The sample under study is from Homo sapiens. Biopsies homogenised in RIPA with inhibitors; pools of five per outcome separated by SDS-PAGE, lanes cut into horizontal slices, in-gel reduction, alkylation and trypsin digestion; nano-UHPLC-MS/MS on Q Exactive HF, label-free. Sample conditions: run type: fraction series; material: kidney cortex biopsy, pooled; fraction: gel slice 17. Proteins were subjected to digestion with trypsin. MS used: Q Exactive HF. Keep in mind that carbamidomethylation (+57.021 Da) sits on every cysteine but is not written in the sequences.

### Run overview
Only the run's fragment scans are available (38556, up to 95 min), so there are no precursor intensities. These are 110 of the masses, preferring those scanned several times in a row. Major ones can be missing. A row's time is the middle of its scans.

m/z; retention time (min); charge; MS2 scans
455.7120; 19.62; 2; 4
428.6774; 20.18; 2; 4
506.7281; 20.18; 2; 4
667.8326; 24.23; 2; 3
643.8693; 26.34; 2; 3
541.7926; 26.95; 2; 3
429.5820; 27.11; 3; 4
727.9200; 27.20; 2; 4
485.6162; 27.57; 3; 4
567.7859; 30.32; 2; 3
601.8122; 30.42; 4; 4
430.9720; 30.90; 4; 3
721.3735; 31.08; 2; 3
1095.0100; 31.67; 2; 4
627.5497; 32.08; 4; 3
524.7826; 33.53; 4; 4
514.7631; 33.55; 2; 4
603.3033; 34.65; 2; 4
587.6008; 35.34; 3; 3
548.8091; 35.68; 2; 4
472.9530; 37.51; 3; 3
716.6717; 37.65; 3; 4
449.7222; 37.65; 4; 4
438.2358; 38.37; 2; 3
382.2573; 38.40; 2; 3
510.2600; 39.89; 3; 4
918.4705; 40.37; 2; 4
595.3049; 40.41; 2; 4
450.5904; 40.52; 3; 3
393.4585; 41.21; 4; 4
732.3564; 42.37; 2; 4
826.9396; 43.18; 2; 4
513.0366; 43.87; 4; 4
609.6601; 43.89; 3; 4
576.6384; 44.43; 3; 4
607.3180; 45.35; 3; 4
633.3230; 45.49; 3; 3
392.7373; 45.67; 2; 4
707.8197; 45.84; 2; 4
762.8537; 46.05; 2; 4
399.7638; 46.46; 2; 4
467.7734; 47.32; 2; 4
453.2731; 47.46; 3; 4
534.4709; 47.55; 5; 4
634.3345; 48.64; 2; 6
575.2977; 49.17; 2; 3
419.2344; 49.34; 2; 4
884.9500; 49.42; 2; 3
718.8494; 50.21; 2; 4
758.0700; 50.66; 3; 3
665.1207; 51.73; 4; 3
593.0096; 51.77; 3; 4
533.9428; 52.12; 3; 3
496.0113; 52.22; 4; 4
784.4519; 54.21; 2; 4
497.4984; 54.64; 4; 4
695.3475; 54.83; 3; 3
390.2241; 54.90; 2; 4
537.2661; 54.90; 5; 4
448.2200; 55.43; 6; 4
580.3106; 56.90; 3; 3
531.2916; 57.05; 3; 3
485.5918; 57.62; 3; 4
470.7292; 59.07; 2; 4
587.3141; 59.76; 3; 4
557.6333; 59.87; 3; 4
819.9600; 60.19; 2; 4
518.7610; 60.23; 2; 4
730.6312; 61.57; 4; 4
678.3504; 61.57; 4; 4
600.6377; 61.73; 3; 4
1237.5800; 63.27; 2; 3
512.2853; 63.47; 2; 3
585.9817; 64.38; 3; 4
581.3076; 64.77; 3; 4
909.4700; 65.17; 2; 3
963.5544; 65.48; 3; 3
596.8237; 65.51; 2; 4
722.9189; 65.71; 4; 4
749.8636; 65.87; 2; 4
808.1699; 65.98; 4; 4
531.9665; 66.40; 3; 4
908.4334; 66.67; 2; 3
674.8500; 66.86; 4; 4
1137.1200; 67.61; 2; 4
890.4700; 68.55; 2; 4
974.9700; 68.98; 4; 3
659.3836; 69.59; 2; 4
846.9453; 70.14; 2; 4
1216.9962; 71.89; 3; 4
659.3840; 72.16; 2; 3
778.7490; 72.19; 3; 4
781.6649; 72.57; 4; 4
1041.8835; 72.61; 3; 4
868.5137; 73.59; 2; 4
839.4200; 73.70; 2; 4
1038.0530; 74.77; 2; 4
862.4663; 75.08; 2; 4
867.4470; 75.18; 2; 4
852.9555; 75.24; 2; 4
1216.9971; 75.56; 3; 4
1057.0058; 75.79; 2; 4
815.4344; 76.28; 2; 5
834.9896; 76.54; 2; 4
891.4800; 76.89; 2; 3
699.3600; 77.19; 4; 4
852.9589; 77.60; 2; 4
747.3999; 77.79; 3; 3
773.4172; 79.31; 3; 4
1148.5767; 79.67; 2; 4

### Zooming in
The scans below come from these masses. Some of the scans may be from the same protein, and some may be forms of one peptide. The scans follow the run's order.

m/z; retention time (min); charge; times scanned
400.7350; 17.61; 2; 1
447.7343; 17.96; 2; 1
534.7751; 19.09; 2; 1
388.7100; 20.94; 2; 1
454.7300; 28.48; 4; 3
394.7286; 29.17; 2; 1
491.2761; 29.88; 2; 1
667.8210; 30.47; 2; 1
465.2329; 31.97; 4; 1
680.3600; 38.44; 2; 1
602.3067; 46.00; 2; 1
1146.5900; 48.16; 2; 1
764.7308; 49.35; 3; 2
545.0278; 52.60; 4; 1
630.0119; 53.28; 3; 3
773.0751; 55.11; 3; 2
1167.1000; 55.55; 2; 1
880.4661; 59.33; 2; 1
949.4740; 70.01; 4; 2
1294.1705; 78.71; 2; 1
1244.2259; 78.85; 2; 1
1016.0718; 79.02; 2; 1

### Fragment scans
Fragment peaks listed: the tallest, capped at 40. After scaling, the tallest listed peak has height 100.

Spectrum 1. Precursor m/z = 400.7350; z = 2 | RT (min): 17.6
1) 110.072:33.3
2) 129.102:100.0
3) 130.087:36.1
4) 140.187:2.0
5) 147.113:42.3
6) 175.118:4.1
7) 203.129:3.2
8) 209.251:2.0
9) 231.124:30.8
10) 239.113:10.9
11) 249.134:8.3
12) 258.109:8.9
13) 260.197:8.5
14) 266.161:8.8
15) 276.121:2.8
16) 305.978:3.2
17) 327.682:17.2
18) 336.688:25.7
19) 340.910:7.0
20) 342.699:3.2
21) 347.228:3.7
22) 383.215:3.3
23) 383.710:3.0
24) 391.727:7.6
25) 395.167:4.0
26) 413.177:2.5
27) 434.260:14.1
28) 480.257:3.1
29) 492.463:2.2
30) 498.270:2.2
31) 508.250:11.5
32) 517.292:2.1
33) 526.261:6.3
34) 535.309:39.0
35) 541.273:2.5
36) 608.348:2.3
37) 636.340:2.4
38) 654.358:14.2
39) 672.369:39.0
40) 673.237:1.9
Leading candidate: KHTSSLK (very high, 99%)
From: Delta-1-pyrroline-5-carboxylate dehydrogenase, mitochondrial (ALDH4A1, P30038)
Peaks accounted for: 129.102 is y(1)-H2O+, 147.113 is y(1)+, 535.309 is y(5)+, 672.369 is y(6)+, 130.087 is y(1)-NH3+, 110.072 is H immonium, 336.688 is y(6)++, 327.682 is b(6)++, 654.358 is b(6)+, 434.260 is y(4)+, 239.113 is int(HT), 258.109 is int(TSS-H2O), 266.161 is b(2)+, 260.197 is y(2)+, 249.134 is b(2)-NH3+, 391.727 is p-H2O++, 347.228 is y(3)+, 276.121 is int(TSS), 413.177 is int(HTSS), 541.273 is b(5)+, 636.340 is b(6)-H2O+

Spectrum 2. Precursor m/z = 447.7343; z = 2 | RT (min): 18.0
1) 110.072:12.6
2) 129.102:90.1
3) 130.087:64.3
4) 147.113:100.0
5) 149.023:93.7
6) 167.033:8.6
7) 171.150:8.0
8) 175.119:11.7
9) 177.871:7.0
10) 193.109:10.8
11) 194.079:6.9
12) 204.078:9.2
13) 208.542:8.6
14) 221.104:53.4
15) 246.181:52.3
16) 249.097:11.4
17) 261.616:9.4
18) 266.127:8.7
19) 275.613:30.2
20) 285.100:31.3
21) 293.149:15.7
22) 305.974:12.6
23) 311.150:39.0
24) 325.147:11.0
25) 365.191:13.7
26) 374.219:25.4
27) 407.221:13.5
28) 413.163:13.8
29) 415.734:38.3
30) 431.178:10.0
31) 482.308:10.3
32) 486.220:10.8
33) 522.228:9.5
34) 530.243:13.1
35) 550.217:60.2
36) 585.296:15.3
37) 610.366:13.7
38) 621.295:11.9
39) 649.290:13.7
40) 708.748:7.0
Leading candidate: M(ox)HQHVVK (very high, 99%)
From: Type 1 phosphatidylinositol 4,5-bisphosphate 4-phosphatase (PIP4P1, Q86T03)
Peaks accounted for: 147.113 is y(1)+, 129.102 is y(1)-H2O+, 130.087 is y(1)-NH3+, 550.217 is b(4)+, 221.104 is b(2)-CH4SO+, 246.181 is y(2)+, 415.734 is p-CH4SO++, 285.100 is b(2)+, 275.613 is b(4)++, 374.219 is y(6)++, 413.163 is b(3)+, 365.191 is int(QHV), 610.366 is y(5)+, 649.290 is b(5)+, 110.072 is H immonium, 621.295 is a(5)+, 325.147 is b(5)++, 486.220 is b(4)-CH4SO+, 482.308 is y(4)+, 522.228 is a(4)+, 266.127 is int(HQ)

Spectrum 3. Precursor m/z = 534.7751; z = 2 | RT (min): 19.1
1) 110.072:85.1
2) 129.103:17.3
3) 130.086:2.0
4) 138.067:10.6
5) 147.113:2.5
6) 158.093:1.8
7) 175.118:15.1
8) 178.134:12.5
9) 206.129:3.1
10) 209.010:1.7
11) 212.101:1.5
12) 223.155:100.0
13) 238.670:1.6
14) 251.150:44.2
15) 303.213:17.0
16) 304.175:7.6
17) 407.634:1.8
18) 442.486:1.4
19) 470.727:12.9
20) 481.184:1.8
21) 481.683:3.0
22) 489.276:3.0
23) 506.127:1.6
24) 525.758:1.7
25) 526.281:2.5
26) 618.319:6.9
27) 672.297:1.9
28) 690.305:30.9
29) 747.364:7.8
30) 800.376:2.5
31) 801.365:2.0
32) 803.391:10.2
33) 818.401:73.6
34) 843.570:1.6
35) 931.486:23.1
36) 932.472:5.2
Leading candidate: HIAEEADRK (very high, 99%)
From: Tropomyosin alpha-4 chain (TPM4, P67936) (or a close relative)
Peaks accounted for: 223.155 is a(2)+, 110.072 is H immonium, 818.401 is y(7)+, 251.150 is b(2)+, 931.486 is y(8)+, 129.103 is y(1)-H2O+, 303.213 is y(2)+, 747.364 is y(6)+, 304.175 is b(3)-H2O+, 618.319 is y(5)+, 489.276 is y(4)+, 147.113 is y(1)+, 130.086 is y(1)-NH3+, 801.365 is y(7)-NH3+

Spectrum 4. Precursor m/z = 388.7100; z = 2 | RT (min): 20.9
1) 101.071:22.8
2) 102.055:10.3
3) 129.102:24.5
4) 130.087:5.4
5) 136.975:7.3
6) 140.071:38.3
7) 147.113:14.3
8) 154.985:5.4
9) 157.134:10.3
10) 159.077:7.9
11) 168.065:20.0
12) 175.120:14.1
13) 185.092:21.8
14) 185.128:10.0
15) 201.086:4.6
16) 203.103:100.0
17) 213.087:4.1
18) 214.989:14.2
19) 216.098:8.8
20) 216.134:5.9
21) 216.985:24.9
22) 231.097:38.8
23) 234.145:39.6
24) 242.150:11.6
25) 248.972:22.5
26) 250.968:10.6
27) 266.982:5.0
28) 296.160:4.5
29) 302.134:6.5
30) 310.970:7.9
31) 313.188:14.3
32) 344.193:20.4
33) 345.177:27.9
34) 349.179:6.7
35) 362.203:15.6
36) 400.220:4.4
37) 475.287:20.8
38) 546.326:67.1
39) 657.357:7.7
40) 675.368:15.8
Leading candidate: TEALQSK (very high, 99%)
From: 2,4-dienoyl-CoA reductase [(3E)-enoyl-CoA-producing], mitochondrial (DECR1, Q16698)
Peaks accounted for: 203.103 is a(2)+, 546.326 is y(5)+, 234.145 is y(2)+, 231.097 is b(2)+, 345.177 is y(3)-NH3+, 129.102 is y(1)-H2O+, 101.071 is Q immonium, 475.287 is y(4)+, 344.193 is y(3)-H2O+, 675.368 is y(6)+, 362.203 is y(3)+, 313.188 is int(ALQ), 147.113 is y(1)+, 242.150 is int(LQ), 157.134 is int(AL-CO), 102.055 is E immonium, 185.128 is int(AL), 216.098 is int(QS), 657.357 is y(6)-H2O+, 302.134 is b(3)+, 216.134 is y(2)-H2O+, 130.087 is y(1)-NH3+, 201.086 is int(EA), 400.220 is int(ALQS), 213.087 is b(2)-H2O+

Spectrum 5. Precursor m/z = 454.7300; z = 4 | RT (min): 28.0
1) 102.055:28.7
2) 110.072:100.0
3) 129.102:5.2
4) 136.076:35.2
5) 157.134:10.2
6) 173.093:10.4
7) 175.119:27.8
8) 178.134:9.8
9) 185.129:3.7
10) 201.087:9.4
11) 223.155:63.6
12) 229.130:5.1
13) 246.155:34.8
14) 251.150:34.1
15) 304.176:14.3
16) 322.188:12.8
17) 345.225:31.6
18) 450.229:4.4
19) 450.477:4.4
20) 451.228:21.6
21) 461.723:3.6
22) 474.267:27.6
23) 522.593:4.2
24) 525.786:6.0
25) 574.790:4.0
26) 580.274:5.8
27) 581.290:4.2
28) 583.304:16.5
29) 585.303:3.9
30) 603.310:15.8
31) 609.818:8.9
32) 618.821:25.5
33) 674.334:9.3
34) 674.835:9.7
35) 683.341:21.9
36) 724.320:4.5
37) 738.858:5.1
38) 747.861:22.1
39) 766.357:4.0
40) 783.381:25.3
Leading candidate: HIAEEADRKYEEVAR (very high, 99%)
From: Tropomyosin alpha-4 chain (TPM4, P67936) (or a close relative)
Peaks accounted for: 110.072 is H immonium, 223.155 is a(2)+, 136.076 is Y immonium, 246.155 is y(2)+, 251.150 is b(2)+, 345.225 is y(3)+, 102.055 is E immonium, 175.119 is y(1)+, 474.267 is y(4)+, 618.821 is y(10)++, 783.381 is y(13)++, 747.861 is y(12)++, 683.341 is y(11)++, 451.228 is b(4)+, 583.304 is y(9)++, 603.310 is y(5)+, 304.176 is b(3)-H2O+, 322.188 is b(3)+, 173.093 is int(AE-CO), 157.134 is int(IA-CO), 674.835 is y(11)-NH3++, 201.087 is int(AE), 674.334 is y(11)-H2O++, 609.818 is y(10)-H2O++, 525.786 is y(8)++, 580.274 is b(5)+, 229.130 is y(2)-NH3+, 738.858 is y(12)-H2O++, 450.229 is p-H2O++++, 450.477 is p-NH3++++, 522.593 is y(13)+++, 574.790 is y(9)-NH3++, 585.303 is y(5)-H2O+, 185.129 is int(IA), 461.723 is b(8)++

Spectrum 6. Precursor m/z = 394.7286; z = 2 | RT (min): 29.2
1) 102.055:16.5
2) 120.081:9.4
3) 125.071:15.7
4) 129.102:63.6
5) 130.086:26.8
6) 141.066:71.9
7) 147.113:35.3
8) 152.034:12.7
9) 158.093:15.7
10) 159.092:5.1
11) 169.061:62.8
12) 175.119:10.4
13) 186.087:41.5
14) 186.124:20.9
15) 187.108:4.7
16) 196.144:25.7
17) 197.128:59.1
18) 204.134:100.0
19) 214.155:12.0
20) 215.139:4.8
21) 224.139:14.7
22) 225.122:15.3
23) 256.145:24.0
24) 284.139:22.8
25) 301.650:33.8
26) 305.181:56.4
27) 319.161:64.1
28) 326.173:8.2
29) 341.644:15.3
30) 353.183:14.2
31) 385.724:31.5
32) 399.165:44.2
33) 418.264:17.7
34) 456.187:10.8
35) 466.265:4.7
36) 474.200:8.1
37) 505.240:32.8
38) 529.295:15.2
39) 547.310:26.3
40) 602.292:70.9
Leading candidate: QLEITGK (very high, 98%)
From: Syntaxin-3 (STX3, Q13277) (or a close relative)
Peaks accounted for: 204.134 is y(2)+, 129.102 is y(1)-H2O+, 305.181 is y(3)+, 147.113 is y(1)+, 385.724 is p-H2O++, 130.086 is y(1)-NH3+, 547.310 is y(5)+, 186.124 is y(2)-H2O+, 418.264 is y(4)+, 102.055 is E immonium, 225.122 is b(2)-NH3+, 529.295 is y(5)-H2O+, 224.139 is b(2)-H2O+, 353.183 is b(3)-H2O+, 214.155 is a(2)+, 466.265 is b(4)-H2O+, 187.108 is y(2)-NH3+

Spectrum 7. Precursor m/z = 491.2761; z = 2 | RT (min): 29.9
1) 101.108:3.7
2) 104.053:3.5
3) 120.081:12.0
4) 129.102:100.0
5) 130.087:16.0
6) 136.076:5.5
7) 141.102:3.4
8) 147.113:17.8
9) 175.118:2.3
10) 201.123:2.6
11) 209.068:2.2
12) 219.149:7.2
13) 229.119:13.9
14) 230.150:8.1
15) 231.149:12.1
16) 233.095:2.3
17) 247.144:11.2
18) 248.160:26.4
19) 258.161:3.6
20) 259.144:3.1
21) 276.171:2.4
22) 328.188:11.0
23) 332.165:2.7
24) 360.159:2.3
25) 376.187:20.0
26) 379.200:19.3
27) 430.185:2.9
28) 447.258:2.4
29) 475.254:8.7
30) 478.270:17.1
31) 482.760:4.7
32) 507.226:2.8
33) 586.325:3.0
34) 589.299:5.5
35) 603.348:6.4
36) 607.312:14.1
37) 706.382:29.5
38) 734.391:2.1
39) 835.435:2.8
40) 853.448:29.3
Leading candidate: KFVEVMTK (very high, 99%)
From: Syntaxin-3 (STX3, Q13277)
Peaks accounted for: 129.102 is y(1)-H2O+, 706.382 is y(6)+, 853.448 is y(7)+, 248.160 is y(2)+, 376.187 is int(FVE), 379.200 is y(3)+, 147.113 is y(1)+, 478.270 is y(4)+, 130.087 is y(1)-NH3+, 607.312 is y(5)+, 229.119 is int(VE), 120.081 is F immonium, 247.144 is int(FV), 328.188 is int(VEV), 475.254 is int(FVEV), 230.150 is y(2)-H2O+, 219.149 is int(FV-CO), 603.348 is b(5)+, 589.299 is y(5)-H2O+, 482.760 is p-NH3++, 101.108 is a(1)+, 258.161 is b(2)-H2O+, 104.053 is M immonium, 259.144 is b(2)-NH3+, 586.325 is b(5)-NH3+, 835.435 is b(7)+, 332.165 is int(VMT), 201.123 is int(VE-CO), 276.171 is b(2)+, 233.095 is int(MT), 360.159 is int(EVM), 734.391 is b(6)+

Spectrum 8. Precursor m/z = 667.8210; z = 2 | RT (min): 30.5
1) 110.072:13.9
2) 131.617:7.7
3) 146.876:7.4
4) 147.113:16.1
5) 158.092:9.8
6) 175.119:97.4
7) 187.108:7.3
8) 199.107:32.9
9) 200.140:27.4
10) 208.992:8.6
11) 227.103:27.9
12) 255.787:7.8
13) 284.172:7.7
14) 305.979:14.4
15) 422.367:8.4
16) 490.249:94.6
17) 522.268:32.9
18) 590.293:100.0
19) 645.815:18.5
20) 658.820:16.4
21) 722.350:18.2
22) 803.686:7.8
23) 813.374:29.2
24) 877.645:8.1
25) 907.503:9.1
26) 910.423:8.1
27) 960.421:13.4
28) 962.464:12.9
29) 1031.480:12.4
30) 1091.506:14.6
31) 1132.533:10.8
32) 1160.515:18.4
Leading candidate: (+26)-EAETRAEFAER (high, 85%)
From: Tropomyosin alpha-4 chain (TPM4, P67936) (or a close relative)
Peaks accounted for: 590.293 is y(10)++, 175.119 is y(1)+, 490.249 is y(8)++, 199.107 is a(2)+, 522.268 is y(4)+, 813.374 is b(7)+, 227.103 is b(2)+, 1160.515 is b(10)+, 722.350 is y(6)+, 658.820 is p-H2O++, 1091.506 is y(9)-NH3+, 962.464 is y(8)-NH3+, 1031.480 is b(9)+, 1132.533 is a(10)+, 158.092 is y(1)-NH3+

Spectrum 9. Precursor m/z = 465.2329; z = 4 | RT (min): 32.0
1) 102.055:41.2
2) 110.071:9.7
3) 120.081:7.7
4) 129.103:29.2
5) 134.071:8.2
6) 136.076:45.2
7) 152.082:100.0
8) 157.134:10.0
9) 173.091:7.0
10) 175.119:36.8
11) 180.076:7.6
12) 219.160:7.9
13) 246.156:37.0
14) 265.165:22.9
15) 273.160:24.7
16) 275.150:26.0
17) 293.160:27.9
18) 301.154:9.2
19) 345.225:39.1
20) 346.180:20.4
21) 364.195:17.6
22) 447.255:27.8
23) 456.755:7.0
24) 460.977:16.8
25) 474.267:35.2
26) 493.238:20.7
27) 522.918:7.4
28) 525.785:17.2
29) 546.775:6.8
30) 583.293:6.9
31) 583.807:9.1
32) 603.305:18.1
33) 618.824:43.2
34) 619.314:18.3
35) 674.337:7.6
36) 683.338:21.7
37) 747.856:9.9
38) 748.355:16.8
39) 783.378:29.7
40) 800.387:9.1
Compared with scan 5, this peptide measures about 42.01 Da heavier. Recurring here: scan 5's y(4)+, y(5)+, y(8)++, y(9)++, y(10)++, y(11)++, y(12)++ and y(13)++. Shifted by that mass: scan 5's b(2)+ to 293.160, b(3)+ to 364.195, b(4)+ to 493.238.
Leading candidate: (ac)-HIAEEADRKYEEVAR (high, 85%)
From: Tropomyosin alpha-4 chain (TPM4, P67936) (or a close relative)
Peaks accounted for: 152.082 is a(1)+, 136.076 is Y immonium, 618.824 is y(10)++, 102.055 is E immonium, 345.225 is y(3)+, 246.156 is y(2)+, 175.119 is y(1)+, 474.267 is y(4)+, 783.378 is y(13)++, 293.160 is b(2)+, 275.150 is b(2)-H2O+, 265.165 is a(2)+, 683.338 is y(11)++, 493.238 is b(4)+, 603.305 is y(5)+, 364.195 is b(3)+, 525.785 is y(8)++, 748.355 is y(6)-H2O+, 460.977 is p-NH3++++, 747.856 is y(12)++, 110.071 is H immonium, 674.337 is y(11)-H2O++, 180.076 is b(1)+, 583.293 is y(9)++, 546.775 is b(9)++

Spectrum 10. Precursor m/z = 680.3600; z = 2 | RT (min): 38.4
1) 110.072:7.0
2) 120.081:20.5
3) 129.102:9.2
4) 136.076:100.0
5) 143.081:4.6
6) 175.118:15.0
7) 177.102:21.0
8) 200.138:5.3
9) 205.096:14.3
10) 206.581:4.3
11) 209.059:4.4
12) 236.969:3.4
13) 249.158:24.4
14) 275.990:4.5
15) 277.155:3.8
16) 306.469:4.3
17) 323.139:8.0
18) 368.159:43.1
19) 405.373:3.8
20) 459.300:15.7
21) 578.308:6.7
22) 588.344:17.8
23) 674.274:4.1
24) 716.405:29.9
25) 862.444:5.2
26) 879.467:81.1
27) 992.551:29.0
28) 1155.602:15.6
Leading candidate: GFYIYQEGVKR (very high, 99%)
From: Trifunctional enzyme subunit alpha, mitochondrial (HADHA, P40939)
Peaks accounted for: 136.076 is Y immonium, 879.467 is y(7)+, 368.159 is b(3)+, 716.405 is y(6)+, 992.551 is y(8)+, 249.158 is int(YI-CO), 177.102 is a(2)+, 120.081 is F immonium, 588.344 is y(5)+, 459.300 is y(4)+, 1155.602 is y(9)+, 175.118 is y(1)+, 205.096 is b(2)+, 578.308 is y(9)++, 862.444 is y(7)-NH3+, 277.155 is int(YI)

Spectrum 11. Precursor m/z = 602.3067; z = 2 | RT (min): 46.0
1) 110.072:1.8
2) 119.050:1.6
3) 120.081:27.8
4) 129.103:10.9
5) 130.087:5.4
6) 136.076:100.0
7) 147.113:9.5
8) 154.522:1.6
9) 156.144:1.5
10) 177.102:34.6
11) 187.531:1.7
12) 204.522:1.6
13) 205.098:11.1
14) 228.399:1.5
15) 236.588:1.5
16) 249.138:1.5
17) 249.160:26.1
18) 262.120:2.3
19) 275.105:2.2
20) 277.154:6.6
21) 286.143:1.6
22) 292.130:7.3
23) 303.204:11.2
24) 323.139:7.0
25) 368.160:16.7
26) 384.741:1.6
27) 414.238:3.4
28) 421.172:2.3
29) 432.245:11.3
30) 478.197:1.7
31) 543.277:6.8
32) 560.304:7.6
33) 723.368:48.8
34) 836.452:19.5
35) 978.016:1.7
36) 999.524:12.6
Relative to scan 10, the neutral mass is about 156.11 Da lighter. Shared peaks include scan 10's b(2)+ and b(3)+. Shifted by that mass: scan 10's y(5)+ to 432.245 (y(4)+ here), y(6)+ to 560.304 (y(5)+ here), y(7)+ to 723.368 (y(6)+ here), y(8)+ to 836.452 (y(7)+ here).
Leading candidate: GFYIYQEGVK (very high, 99%)
From: Trifunctional enzyme subunit alpha, mitochondrial (HADHA, P40939)
Peaks accounted for: 136.076 is Y immonium, 723.368 is y(6)+, 177.102 is a(2)+, 120.081 is F immonium, 249.160 is int(YI-CO), 836.452 is y(7)+, 368.160 is b(3)+, 999.524 is y(8)+, 432.245 is y(4)+, 303.204 is y(3)+, 205.098 is b(2)+, 129.103 is y(1)-H2O+, 147.113 is y(1)+, 560.304 is y(5)+, 292.130 is int(YQ), 543.277 is y(5)-NH3+, 277.154 is int(YI), 130.087 is y(1)-NH3+, 414.238 is y(4)-H2O+, 421.172 is int(YQE), 478.197 is int(YQEG), 286.143 is int(EGV)

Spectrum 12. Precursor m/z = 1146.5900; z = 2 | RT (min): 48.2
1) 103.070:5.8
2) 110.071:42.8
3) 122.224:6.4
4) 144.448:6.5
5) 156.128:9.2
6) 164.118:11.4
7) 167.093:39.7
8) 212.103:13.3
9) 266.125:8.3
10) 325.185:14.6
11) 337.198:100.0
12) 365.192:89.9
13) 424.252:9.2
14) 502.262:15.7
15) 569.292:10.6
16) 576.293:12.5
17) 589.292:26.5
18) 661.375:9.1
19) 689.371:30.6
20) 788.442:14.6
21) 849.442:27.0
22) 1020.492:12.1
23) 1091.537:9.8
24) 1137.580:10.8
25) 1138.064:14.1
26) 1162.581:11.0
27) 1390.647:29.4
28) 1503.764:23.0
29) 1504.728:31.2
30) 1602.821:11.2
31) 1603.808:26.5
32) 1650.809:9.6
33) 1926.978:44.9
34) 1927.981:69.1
Leading candidate: VAGHPNIVINN(deam)AAGNFISPTER (low, 40%); else VAGHPNIVINNAAGNFISPTER isolated at M+1 (very low, 20%); else VAGHPNIVIN(deam)NAAGNFISPTER (very low, 20%)
From: 2,4-dienoyl-CoA reductase [(3E)-enoyl-CoA-producing], mitochondrial (DECR1, Q16698), if the peptide is right
Peaks accounted for (top candidate): 337.198 is a(4)+, 365.192 is b(4)+, 1927.981 is y(18)+, 110.071 is H immonium, 1504.728 is y(14)+, 689.371 is b(7)+, 849.442 is y(7)+, 1603.808 is y(15)+, 589.292 is y(5)+, 502.262 is y(4)+, 325.185 is int(PNI), 788.442 is b(8)+, 1138.064 is p-NH3++, 212.103 is int(PN), 576.293 is b(6)+, 1020.492 is y(9)+, 1162.581 is y(11)+, 1137.580 is p-H2O++, 1091.537 is y(10)+, 424.252 is int(PNIV), 661.375 is a(7)+, 266.125 is int(AGH)

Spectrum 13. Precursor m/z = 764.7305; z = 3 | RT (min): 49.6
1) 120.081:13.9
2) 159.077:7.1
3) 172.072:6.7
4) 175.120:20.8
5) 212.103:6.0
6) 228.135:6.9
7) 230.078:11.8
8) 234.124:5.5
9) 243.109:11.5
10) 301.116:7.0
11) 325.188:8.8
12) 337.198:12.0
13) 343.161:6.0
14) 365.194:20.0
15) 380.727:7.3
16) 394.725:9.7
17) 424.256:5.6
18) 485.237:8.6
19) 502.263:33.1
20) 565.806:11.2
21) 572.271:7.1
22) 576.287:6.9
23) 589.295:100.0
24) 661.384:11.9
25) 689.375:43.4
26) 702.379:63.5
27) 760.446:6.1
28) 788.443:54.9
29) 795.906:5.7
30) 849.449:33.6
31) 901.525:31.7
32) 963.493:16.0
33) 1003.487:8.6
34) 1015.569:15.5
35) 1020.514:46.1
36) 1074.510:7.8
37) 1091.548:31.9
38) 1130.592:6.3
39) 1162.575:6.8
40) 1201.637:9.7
Leading candidate: VAGHPNIVINN(deam)AAGNFISPTER (high, 95%)
From: 2,4-dienoyl-CoA reductase [(3E)-enoyl-CoA-producing], mitochondrial (DECR1, Q16698)
Peaks accounted for: 589.295 is y(5)+, 702.379 is y(6)+, 788.443 is b(8)+, 1020.514 is y(9)+, 689.375 is b(7)+, 849.449 is y(7)+, 502.263 is y(4)+, 1091.548 is y(10)+, 901.525 is b(9)+, 175.120 is y(1)+, 365.194 is b(4)+, 963.493 is y(8)+, 1015.569 is b(10)+, 120.081 is F immonium, 337.198 is a(4)+, 230.078 is int(NN(deam)), 243.109 is int(AGN), 565.806 is b(11)++, 1201.637 is b(12)+, 394.725 is b(8)++, 325.188 is int(PNI), 1003.487 is y(9)-NH3+, 485.237 is y(4)-NH3+, 572.271 is y(5)-NH3+, 301.116 is int(NN(deam)A), 576.287 is b(6)+, 228.135 is b(3)+, 172.072 is int(GN), 1130.592 is b(11)+, 760.446 is a(8)+, 212.103 is int(PN), 343.161 is int(INN(deam)), 795.906 is b(16)++, 424.256 is int(PNIV)

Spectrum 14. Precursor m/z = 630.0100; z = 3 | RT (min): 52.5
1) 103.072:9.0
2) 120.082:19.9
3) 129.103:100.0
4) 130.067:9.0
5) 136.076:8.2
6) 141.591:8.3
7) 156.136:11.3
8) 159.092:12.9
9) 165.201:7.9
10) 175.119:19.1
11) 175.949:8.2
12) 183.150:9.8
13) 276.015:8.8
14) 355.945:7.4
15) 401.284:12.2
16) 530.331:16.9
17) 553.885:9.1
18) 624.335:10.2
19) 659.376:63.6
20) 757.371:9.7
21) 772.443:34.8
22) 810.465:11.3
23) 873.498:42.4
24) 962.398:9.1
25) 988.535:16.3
Leading candidate: KVTKEQWDTIEELIR (very high, 99%)
From: 2,4-dienoyl-CoA reductase [(3E)-enoyl-CoA-producing], mitochondrial (DECR1, Q16698)
Peaks accounted for: 659.376 is y(5)+, 873.498 is y(7)+, 772.443 is y(6)+, 175.119 is y(1)+, 530.331 is y(4)+, 988.535 is y(8)+, 159.092 is W immonium, 401.284 is y(3)+, 624.335 is p-NH3+++

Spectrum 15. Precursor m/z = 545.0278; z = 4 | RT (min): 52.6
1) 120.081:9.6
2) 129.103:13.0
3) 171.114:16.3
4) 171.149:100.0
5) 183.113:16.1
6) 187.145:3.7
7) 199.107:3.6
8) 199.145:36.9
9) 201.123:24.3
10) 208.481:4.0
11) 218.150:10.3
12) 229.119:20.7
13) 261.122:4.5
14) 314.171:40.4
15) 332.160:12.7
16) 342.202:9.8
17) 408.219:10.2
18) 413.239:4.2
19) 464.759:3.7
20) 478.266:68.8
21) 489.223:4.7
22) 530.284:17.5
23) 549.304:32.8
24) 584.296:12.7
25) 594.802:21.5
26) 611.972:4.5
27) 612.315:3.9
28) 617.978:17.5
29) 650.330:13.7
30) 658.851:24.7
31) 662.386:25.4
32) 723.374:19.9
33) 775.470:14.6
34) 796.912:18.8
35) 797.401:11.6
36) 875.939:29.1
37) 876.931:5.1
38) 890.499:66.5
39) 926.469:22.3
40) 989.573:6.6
Leading candidate: LDPTGTFEKEMIGRIPCGR (very high, 99%)
From: 2,4-dienoyl-CoA reductase [(3E)-enoyl-CoA-producing], mitochondrial (DECR1, Q16698)
Peaks accounted for: 875.939 is y(15)++, 658.851 is y(11)++, 201.123 is a(2)+, 926.469 is y(16)++, 594.802 is y(10)++, 229.119 is b(2)+, 723.374 is y(12)++, 796.912 is y(13)++, 530.284 is y(9)++, 617.978 is y(16)+++, 650.330 is y(17)+++, 584.296 is y(15)+++, 408.219 is y(7)++, 120.081 is F immonium, 489.223 is y(4)+, 464.759 is y(8)++
Likely co-fragmented peptide: VVDLLAPYAK, charge 2, m/z 544.82; its peaks: 199.145 is b(2)+, 218.150 is y(2)+, 314.171 is b(3)+, 478.266 is y(4)+, 549.304 is y(5)+, 662.386 is y(6)+, 775.470 is y(7)+, 890.499 is y(8)+, 989.573 is y(9)+

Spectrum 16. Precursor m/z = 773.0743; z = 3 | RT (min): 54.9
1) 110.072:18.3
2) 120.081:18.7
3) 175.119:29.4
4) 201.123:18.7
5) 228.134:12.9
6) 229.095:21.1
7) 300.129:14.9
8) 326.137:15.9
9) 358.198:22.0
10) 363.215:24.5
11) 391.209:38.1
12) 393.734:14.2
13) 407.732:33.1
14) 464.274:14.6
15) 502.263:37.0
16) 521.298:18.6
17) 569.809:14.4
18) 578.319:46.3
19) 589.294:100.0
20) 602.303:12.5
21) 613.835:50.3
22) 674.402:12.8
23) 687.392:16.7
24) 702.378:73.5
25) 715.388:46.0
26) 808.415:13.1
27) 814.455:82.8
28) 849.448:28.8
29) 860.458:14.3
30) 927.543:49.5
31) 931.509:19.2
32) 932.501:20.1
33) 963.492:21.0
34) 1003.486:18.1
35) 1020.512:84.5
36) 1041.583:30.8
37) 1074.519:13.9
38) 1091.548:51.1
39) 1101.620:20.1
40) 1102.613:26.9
Relative to scan 13, this peptide measures about 25.03 Da heavier. Recurring here: scan 13's y(1)+, y(4)+, y(5)+, y(6)+, y(7)+, y(8)+, y(9)+ and y(10)+. Moved by the same mass, divided by the ion's charge: scan 13's b(11)++ to 578.319, b(16)++ to 808.415.
Leading candidate: (+26)-VAGHPNIVINNAAGNFISPTER (moderate, 70%)
From: 2,4-dienoyl-CoA reductase [(3E)-enoyl-CoA-producing], mitochondrial (DECR1, Q16698), if the peptide is right
Peaks accounted for: 589.294 is y(5)+, 1020.512 is y(9)+, 814.455 is b(8)+, 702.378 is y(6)+, 1091.548 is y(10)+, 613.835 is b(12)++, 927.543 is b(9)+, 578.319 is b(11)++, 715.388 is b(7)+, 391.209 is b(4)+, 502.263 is y(4)+, 407.732 is b(8)++, 1041.583 is b(10)+, 175.119 is y(1)+, 849.448 is y(7)+, 363.215 is a(4)+, 358.198 is b(7)++, 229.095 is int(NN), 963.492 is y(8)+, 201.123 is int(IS), 120.081 is F immonium, 521.298 is b(10)++, 110.072 is H immonium, 1003.486 is y(9)-NH3+, 687.392 is a(7)+, 300.129 is int(NNA), 464.274 is b(9)++, 569.809 is b(11)-NH3++, 1074.519 is y(10)-NH3+, 808.415 is b(16)++, 228.134 is int(NI), 602.303 is b(6)+

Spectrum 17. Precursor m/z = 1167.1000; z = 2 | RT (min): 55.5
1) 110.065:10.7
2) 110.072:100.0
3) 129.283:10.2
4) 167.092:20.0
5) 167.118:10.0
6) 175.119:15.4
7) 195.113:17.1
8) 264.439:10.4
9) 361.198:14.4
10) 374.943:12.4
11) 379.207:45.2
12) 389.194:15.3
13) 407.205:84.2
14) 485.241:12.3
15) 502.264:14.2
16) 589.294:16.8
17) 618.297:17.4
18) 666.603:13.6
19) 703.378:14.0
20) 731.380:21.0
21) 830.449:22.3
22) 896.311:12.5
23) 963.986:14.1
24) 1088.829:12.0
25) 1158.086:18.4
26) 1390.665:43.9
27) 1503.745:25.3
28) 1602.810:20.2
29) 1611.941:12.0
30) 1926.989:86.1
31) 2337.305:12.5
Leading candidate: (ac)-VAGHPNIVINNAAGNFISPTER (very low, 35%)
From: 2,4-dienoyl-CoA reductase [(3E)-enoyl-CoA-producing], mitochondrial (DECR1, Q16698), if the peptide is right
Peaks accounted for: 110.072 is H immonium, 1926.989 is y(18)+, 407.205 is b(4)+, 379.207 is a(4)+, 1390.665 is y(13)+, 1503.745 is y(14)+, 830.449 is b(8)+, 731.380 is b(7)+, 1602.810 is y(15)+, 1158.086 is p-H2O++, 618.297 is b(6)+, 195.113 is b(2)-H2O+, 589.294 is y(5)+, 175.119 is y(1)+, 389.194 is b(4)-H2O+, 502.264 is y(4)+, 963.986 is y(18)++, 485.241 is y(4)-NH3+

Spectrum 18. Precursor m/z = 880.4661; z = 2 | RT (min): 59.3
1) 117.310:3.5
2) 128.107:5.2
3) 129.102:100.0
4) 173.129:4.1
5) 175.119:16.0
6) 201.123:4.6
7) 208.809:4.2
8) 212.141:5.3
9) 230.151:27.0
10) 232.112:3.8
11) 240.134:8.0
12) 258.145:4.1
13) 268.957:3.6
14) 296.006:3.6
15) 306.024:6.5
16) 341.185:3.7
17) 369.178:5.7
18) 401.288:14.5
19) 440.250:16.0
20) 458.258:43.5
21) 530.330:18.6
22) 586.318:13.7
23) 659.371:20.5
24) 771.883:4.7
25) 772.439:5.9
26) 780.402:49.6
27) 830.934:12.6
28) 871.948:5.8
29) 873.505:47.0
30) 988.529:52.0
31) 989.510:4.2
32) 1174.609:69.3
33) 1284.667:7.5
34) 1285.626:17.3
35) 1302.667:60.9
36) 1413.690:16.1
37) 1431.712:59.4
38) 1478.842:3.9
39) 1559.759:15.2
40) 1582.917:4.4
Compared with scan 14, the neutral mass is about 128.09 Da lighter. Recurring here: that scan's y(1)+, y(3)+, y(4)+, y(5)+, y(7)+ and y(8)+.
Leading candidate: VTKEQWDTIEELIR (very high, 99%)
From: 2,4-dienoyl-CoA reductase [(3E)-enoyl-CoA-producing], mitochondrial (DECR1, Q16698)
Peaks accounted for: 1174.609 is y(9)+, 1302.667 is y(10)+, 1431.712 is y(11)+, 988.529 is y(8)+, 780.402 is y(12)++, 873.505 is y(7)+, 458.258 is b(4)+, 230.151 is int(TK), 659.371 is y(5)+, 530.330 is y(4)+, 1413.690 is y(11)-H2O+, 175.119 is y(1)+, 440.250 is b(4)-H2O+, 401.288 is y(3)+, 586.318 is b(5)+, 830.934 is y(13)++, 240.134 is int(KE-H2O), 1284.667 is y(10)-H2O+, 871.948 is p-NH3++, 212.141 is int(TK-H2O), 201.123 is b(2)+, 173.129 is a(2)+, 258.145 is int(KE)

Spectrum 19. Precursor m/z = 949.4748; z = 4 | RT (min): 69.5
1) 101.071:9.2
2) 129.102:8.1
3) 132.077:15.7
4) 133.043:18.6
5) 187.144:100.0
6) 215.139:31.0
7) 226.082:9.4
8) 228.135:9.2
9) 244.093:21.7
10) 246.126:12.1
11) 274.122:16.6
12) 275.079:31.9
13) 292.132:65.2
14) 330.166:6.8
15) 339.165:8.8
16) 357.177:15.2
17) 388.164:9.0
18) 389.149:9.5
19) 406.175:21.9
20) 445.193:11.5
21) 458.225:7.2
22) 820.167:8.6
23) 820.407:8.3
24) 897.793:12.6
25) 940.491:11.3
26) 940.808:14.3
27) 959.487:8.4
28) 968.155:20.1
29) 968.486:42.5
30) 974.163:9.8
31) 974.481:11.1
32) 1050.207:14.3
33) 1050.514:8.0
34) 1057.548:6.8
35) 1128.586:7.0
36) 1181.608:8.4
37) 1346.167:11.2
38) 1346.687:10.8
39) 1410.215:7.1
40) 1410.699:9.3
Leading candidate: TIDDLEEKLAQAKEENVGLHQTLDQTLNELNCI (high, 90%)
From: Tropomyosin alpha-4 chain (TPM4, P67936)
Peaks accounted for: 187.144 is a(2)+, 292.132 is y(2)+, 215.139 is b(2)+, 406.175 is y(3)+, 244.093 is int(EN), 133.043 is C(cam) immonium, 274.122 is y(2)-H2O+, 357.177 is int(LDQ), 897.793 is b(24)+++, 445.193 is b(4)+, 940.491 is b(25)+++, 1346.167 is b(24)++, 974.163 is b(26)+++, 389.149 is y(3)-NH3+, 226.082 is int(EN-H2O), 228.135 is int(LN), 101.071 is Q immonium, 388.164 is y(3)-H2O+, 1181.608 is b(21)++, 458.225 is int(AKEE), 1410.215 is b(25)++, 1128.586 is b(10)+, 330.166 is b(3)+, 1057.548 is b(9)+

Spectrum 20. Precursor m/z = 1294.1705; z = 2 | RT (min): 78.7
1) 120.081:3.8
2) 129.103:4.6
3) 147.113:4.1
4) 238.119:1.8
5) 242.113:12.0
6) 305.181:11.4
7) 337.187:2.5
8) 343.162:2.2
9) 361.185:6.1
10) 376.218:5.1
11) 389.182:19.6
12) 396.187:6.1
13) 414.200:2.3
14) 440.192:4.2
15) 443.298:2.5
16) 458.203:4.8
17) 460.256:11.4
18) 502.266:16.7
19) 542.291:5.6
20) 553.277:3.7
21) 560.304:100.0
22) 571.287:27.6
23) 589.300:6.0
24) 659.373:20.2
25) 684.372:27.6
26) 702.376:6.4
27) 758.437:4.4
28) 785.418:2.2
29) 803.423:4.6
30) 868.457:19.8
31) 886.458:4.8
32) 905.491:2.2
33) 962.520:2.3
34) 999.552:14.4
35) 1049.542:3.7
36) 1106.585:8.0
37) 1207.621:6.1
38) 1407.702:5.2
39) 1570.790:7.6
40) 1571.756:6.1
Leading candidate: (ac)-GAAFLSITTIYAETGSGFVVPSASAK (high, 85%)
From: 2,4-dienoyl-CoA reductase [(3E)-enoyl-CoA-producing], mitochondrial (DECR1, Q16698)
Peaks accounted for: 560.304 is y(6)+, 571.287 is b(6)-H2O+, 684.372 is b(7)-H2O+, 659.373 is y(7)+, 389.182 is b(4)+, 502.266 is b(5)+, 999.552 is b(10)-H2O+, 242.113 is b(3)+, 305.181 is y(3)+, 1106.585 is y(12)+, 1570.790 is y(16)+, 702.376 is b(7)+, 361.185 is a(4)+, 1207.621 is y(13)+, 589.300 is b(6)+, 542.291 is y(6)-H2O+, 1407.702 is y(15)+, 376.218 is y(4)+, 886.458 is b(9)-H2O+, 803.423 is b(8)+, 129.103 is y(1)-H2O+, 758.437 is y(8)+, 147.113 is y(1)+, 120.081 is F immonium, 1049.542 is y(11)+, 962.520 is y(10)+, 414.200 is int(PSASA), 343.162 is int(PSAS), 905.491 is y(9)+, 785.418 is b(8)-H2O+

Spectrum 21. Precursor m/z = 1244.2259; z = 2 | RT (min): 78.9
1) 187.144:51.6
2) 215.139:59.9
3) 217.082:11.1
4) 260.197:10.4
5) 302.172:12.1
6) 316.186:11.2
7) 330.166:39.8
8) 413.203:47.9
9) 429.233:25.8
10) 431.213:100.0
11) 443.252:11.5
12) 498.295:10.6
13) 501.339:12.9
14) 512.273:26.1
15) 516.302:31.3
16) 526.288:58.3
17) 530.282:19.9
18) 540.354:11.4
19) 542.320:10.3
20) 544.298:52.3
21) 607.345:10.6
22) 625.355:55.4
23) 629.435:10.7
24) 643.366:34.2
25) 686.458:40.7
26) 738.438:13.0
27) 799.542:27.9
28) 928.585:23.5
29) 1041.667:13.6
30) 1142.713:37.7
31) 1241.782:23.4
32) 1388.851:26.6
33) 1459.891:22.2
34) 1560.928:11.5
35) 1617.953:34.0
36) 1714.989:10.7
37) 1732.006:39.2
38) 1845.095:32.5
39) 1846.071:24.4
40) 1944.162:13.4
Leading candidate: TITDIVLNGTAFVTLEIGKQLIK (very high, 99%)
From: 2,4-dienoyl-CoA reductase [(3E)-enoyl-CoA-producing], mitochondrial (DECR1, Q16698)
Peaks accounted for: 431.213 is b(4)+, 215.139 is b(2)+, 526.288 is b(5)-H2O+, 625.355 is b(6)-H2O+, 544.298 is b(5)+, 187.144 is a(2)+, 413.203 is b(4)-H2O+, 686.458 is y(6)+, 330.166 is int(ITD), 1732.006 is y(16)+, 1142.713 is y(10)+, 643.366 is b(6)+, 1617.953 is y(15)+, 1845.095 is y(17)+, 516.302 is a(5)+, 799.542 is y(7)+, 1388.851 is y(12)+, 429.233 is int(TDIV), 928.585 is y(8)+, 1241.782 is y(11)+, 1459.891 is y(13)+, 1041.667 is y(9)+, 1944.162 is y(18)+, 738.438 is b(7)-H2O+, 501.339 is y(4)+, 443.252 is int(ITDI), 1560.928 is y(14)+, 316.186 is b(3)+, 217.082 is int(TD), 629.435 is y(5)+, 1714.989 is y(16)-NH3+, 260.197 is y(2)+

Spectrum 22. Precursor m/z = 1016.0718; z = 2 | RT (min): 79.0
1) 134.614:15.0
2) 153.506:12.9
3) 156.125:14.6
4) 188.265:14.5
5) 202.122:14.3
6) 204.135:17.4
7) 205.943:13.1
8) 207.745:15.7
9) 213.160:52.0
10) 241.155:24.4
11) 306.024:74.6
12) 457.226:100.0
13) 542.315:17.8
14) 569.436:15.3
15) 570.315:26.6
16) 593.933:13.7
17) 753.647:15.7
Leading candidate: (+26)-TITDIVLNGTAFVTLEIGK (low, 40%)
From: 2,4-dienoyl-CoA reductase [(3E)-enoyl-CoA-producing], mitochondrial (DECR1, Q16698), if the peptide is right
Peaks accounted for: 457.226 is b(4)+, 213.160 is a(2)+, 570.315 is b(5)+, 241.155 is b(2)+, 542.315 is y(5)-NH3+, 204.135 is y(2)+

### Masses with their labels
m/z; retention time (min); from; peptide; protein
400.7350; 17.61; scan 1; KHTSSLK; ALDH4A1
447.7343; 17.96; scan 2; M(ox)HQHVVK; PIP4P1
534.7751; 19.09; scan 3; HIAEEADRK; TPM4 (or a close relative)
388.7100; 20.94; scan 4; TEALQSK; DECR1
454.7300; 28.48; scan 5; HIAEEADRKYEEVAR; TPM4 (or a close relative)
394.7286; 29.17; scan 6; QLEITGK; STX3 (or a close relative)
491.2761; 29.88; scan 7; KFVEVMTK; STX3
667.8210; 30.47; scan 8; (+26)-EAETRAEFAER; TPM4 (or a close relative)
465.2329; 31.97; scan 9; (ac)-HIAEEADRKYEEVAR; TPM4 (or a close relative)
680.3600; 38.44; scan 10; GFYIYQEGVKR; HADHA
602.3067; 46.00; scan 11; GFYIYQEGVK; HADHA
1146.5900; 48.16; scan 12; VAGHPNIVINN(deam)AAGNFISPTER (only a guess); DECR1, if the peptide is right
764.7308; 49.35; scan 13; VAGHPNIVINN(deam)AAGNFISPTER; DECR1
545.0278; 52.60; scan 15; LDPTGTFEKEMIGRIPCGR; DECR1
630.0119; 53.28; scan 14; KVTKEQWDTIEELIR; DECR1
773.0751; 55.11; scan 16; (+26)-VAGHPNIVINNAAGNFISPTER (uncertain); DECR1, if the peptide is right
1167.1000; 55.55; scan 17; (ac)-VAGHPNIVINNAAGNFISPTER (only a guess); DECR1, if the peptide is right
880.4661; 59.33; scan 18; VTKEQWDTIEELIR; DECR1
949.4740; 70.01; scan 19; TIDDLEEKLAQAKEENVGLHQTLDQTLNELNCI; TPM4
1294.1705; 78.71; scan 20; (ac)-GAAFLSITTIYAETGSGFVVPSASAK; DECR1
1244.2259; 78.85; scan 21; TITDIVLNGTAFVTLEIGKQLIK; DECR1
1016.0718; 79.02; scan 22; (+26)-TITDIVLNGTAFVTLEIGK (only a guess); DECR1, if the peptide is right

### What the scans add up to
- Scans 3, 5, 8, 9 and 19: 4 peptides of Tropomyosin alpha-4 chain (TPM4, P67936). These scans cover residues 117-131, 198-208 and 216-248 of its 248 residues. 3 of the peptides could also come from a close relative.
- Scans 4, 13, 14, 15, 18, 20 and 21: 7 peptides of 2,4-dienoyl-CoA reductase [(3E)-enoyl-CoA-producing], mitochondrial (DECR1, Q16698). These scans cover residues 36-42, 134-155, 163-185, 189-214, 252-270 and 316-330 of its 335 residues. Scans 12, 16, 17 and 22 may belong here too.
- Scans 6 and 7: 2 peptides of Syntaxin-3 (STX3, Q13277). These scans cover residues 126-133 and 152-158 of its 289 residues. 1 of the peptides could also come from a close relative.
- Scans 10 and 11: 2 peptides of Trifunctional enzyme subunit alpha, mitochondrial (HADHA, P40939). These scans cover residues 635-645 of its 763 residues.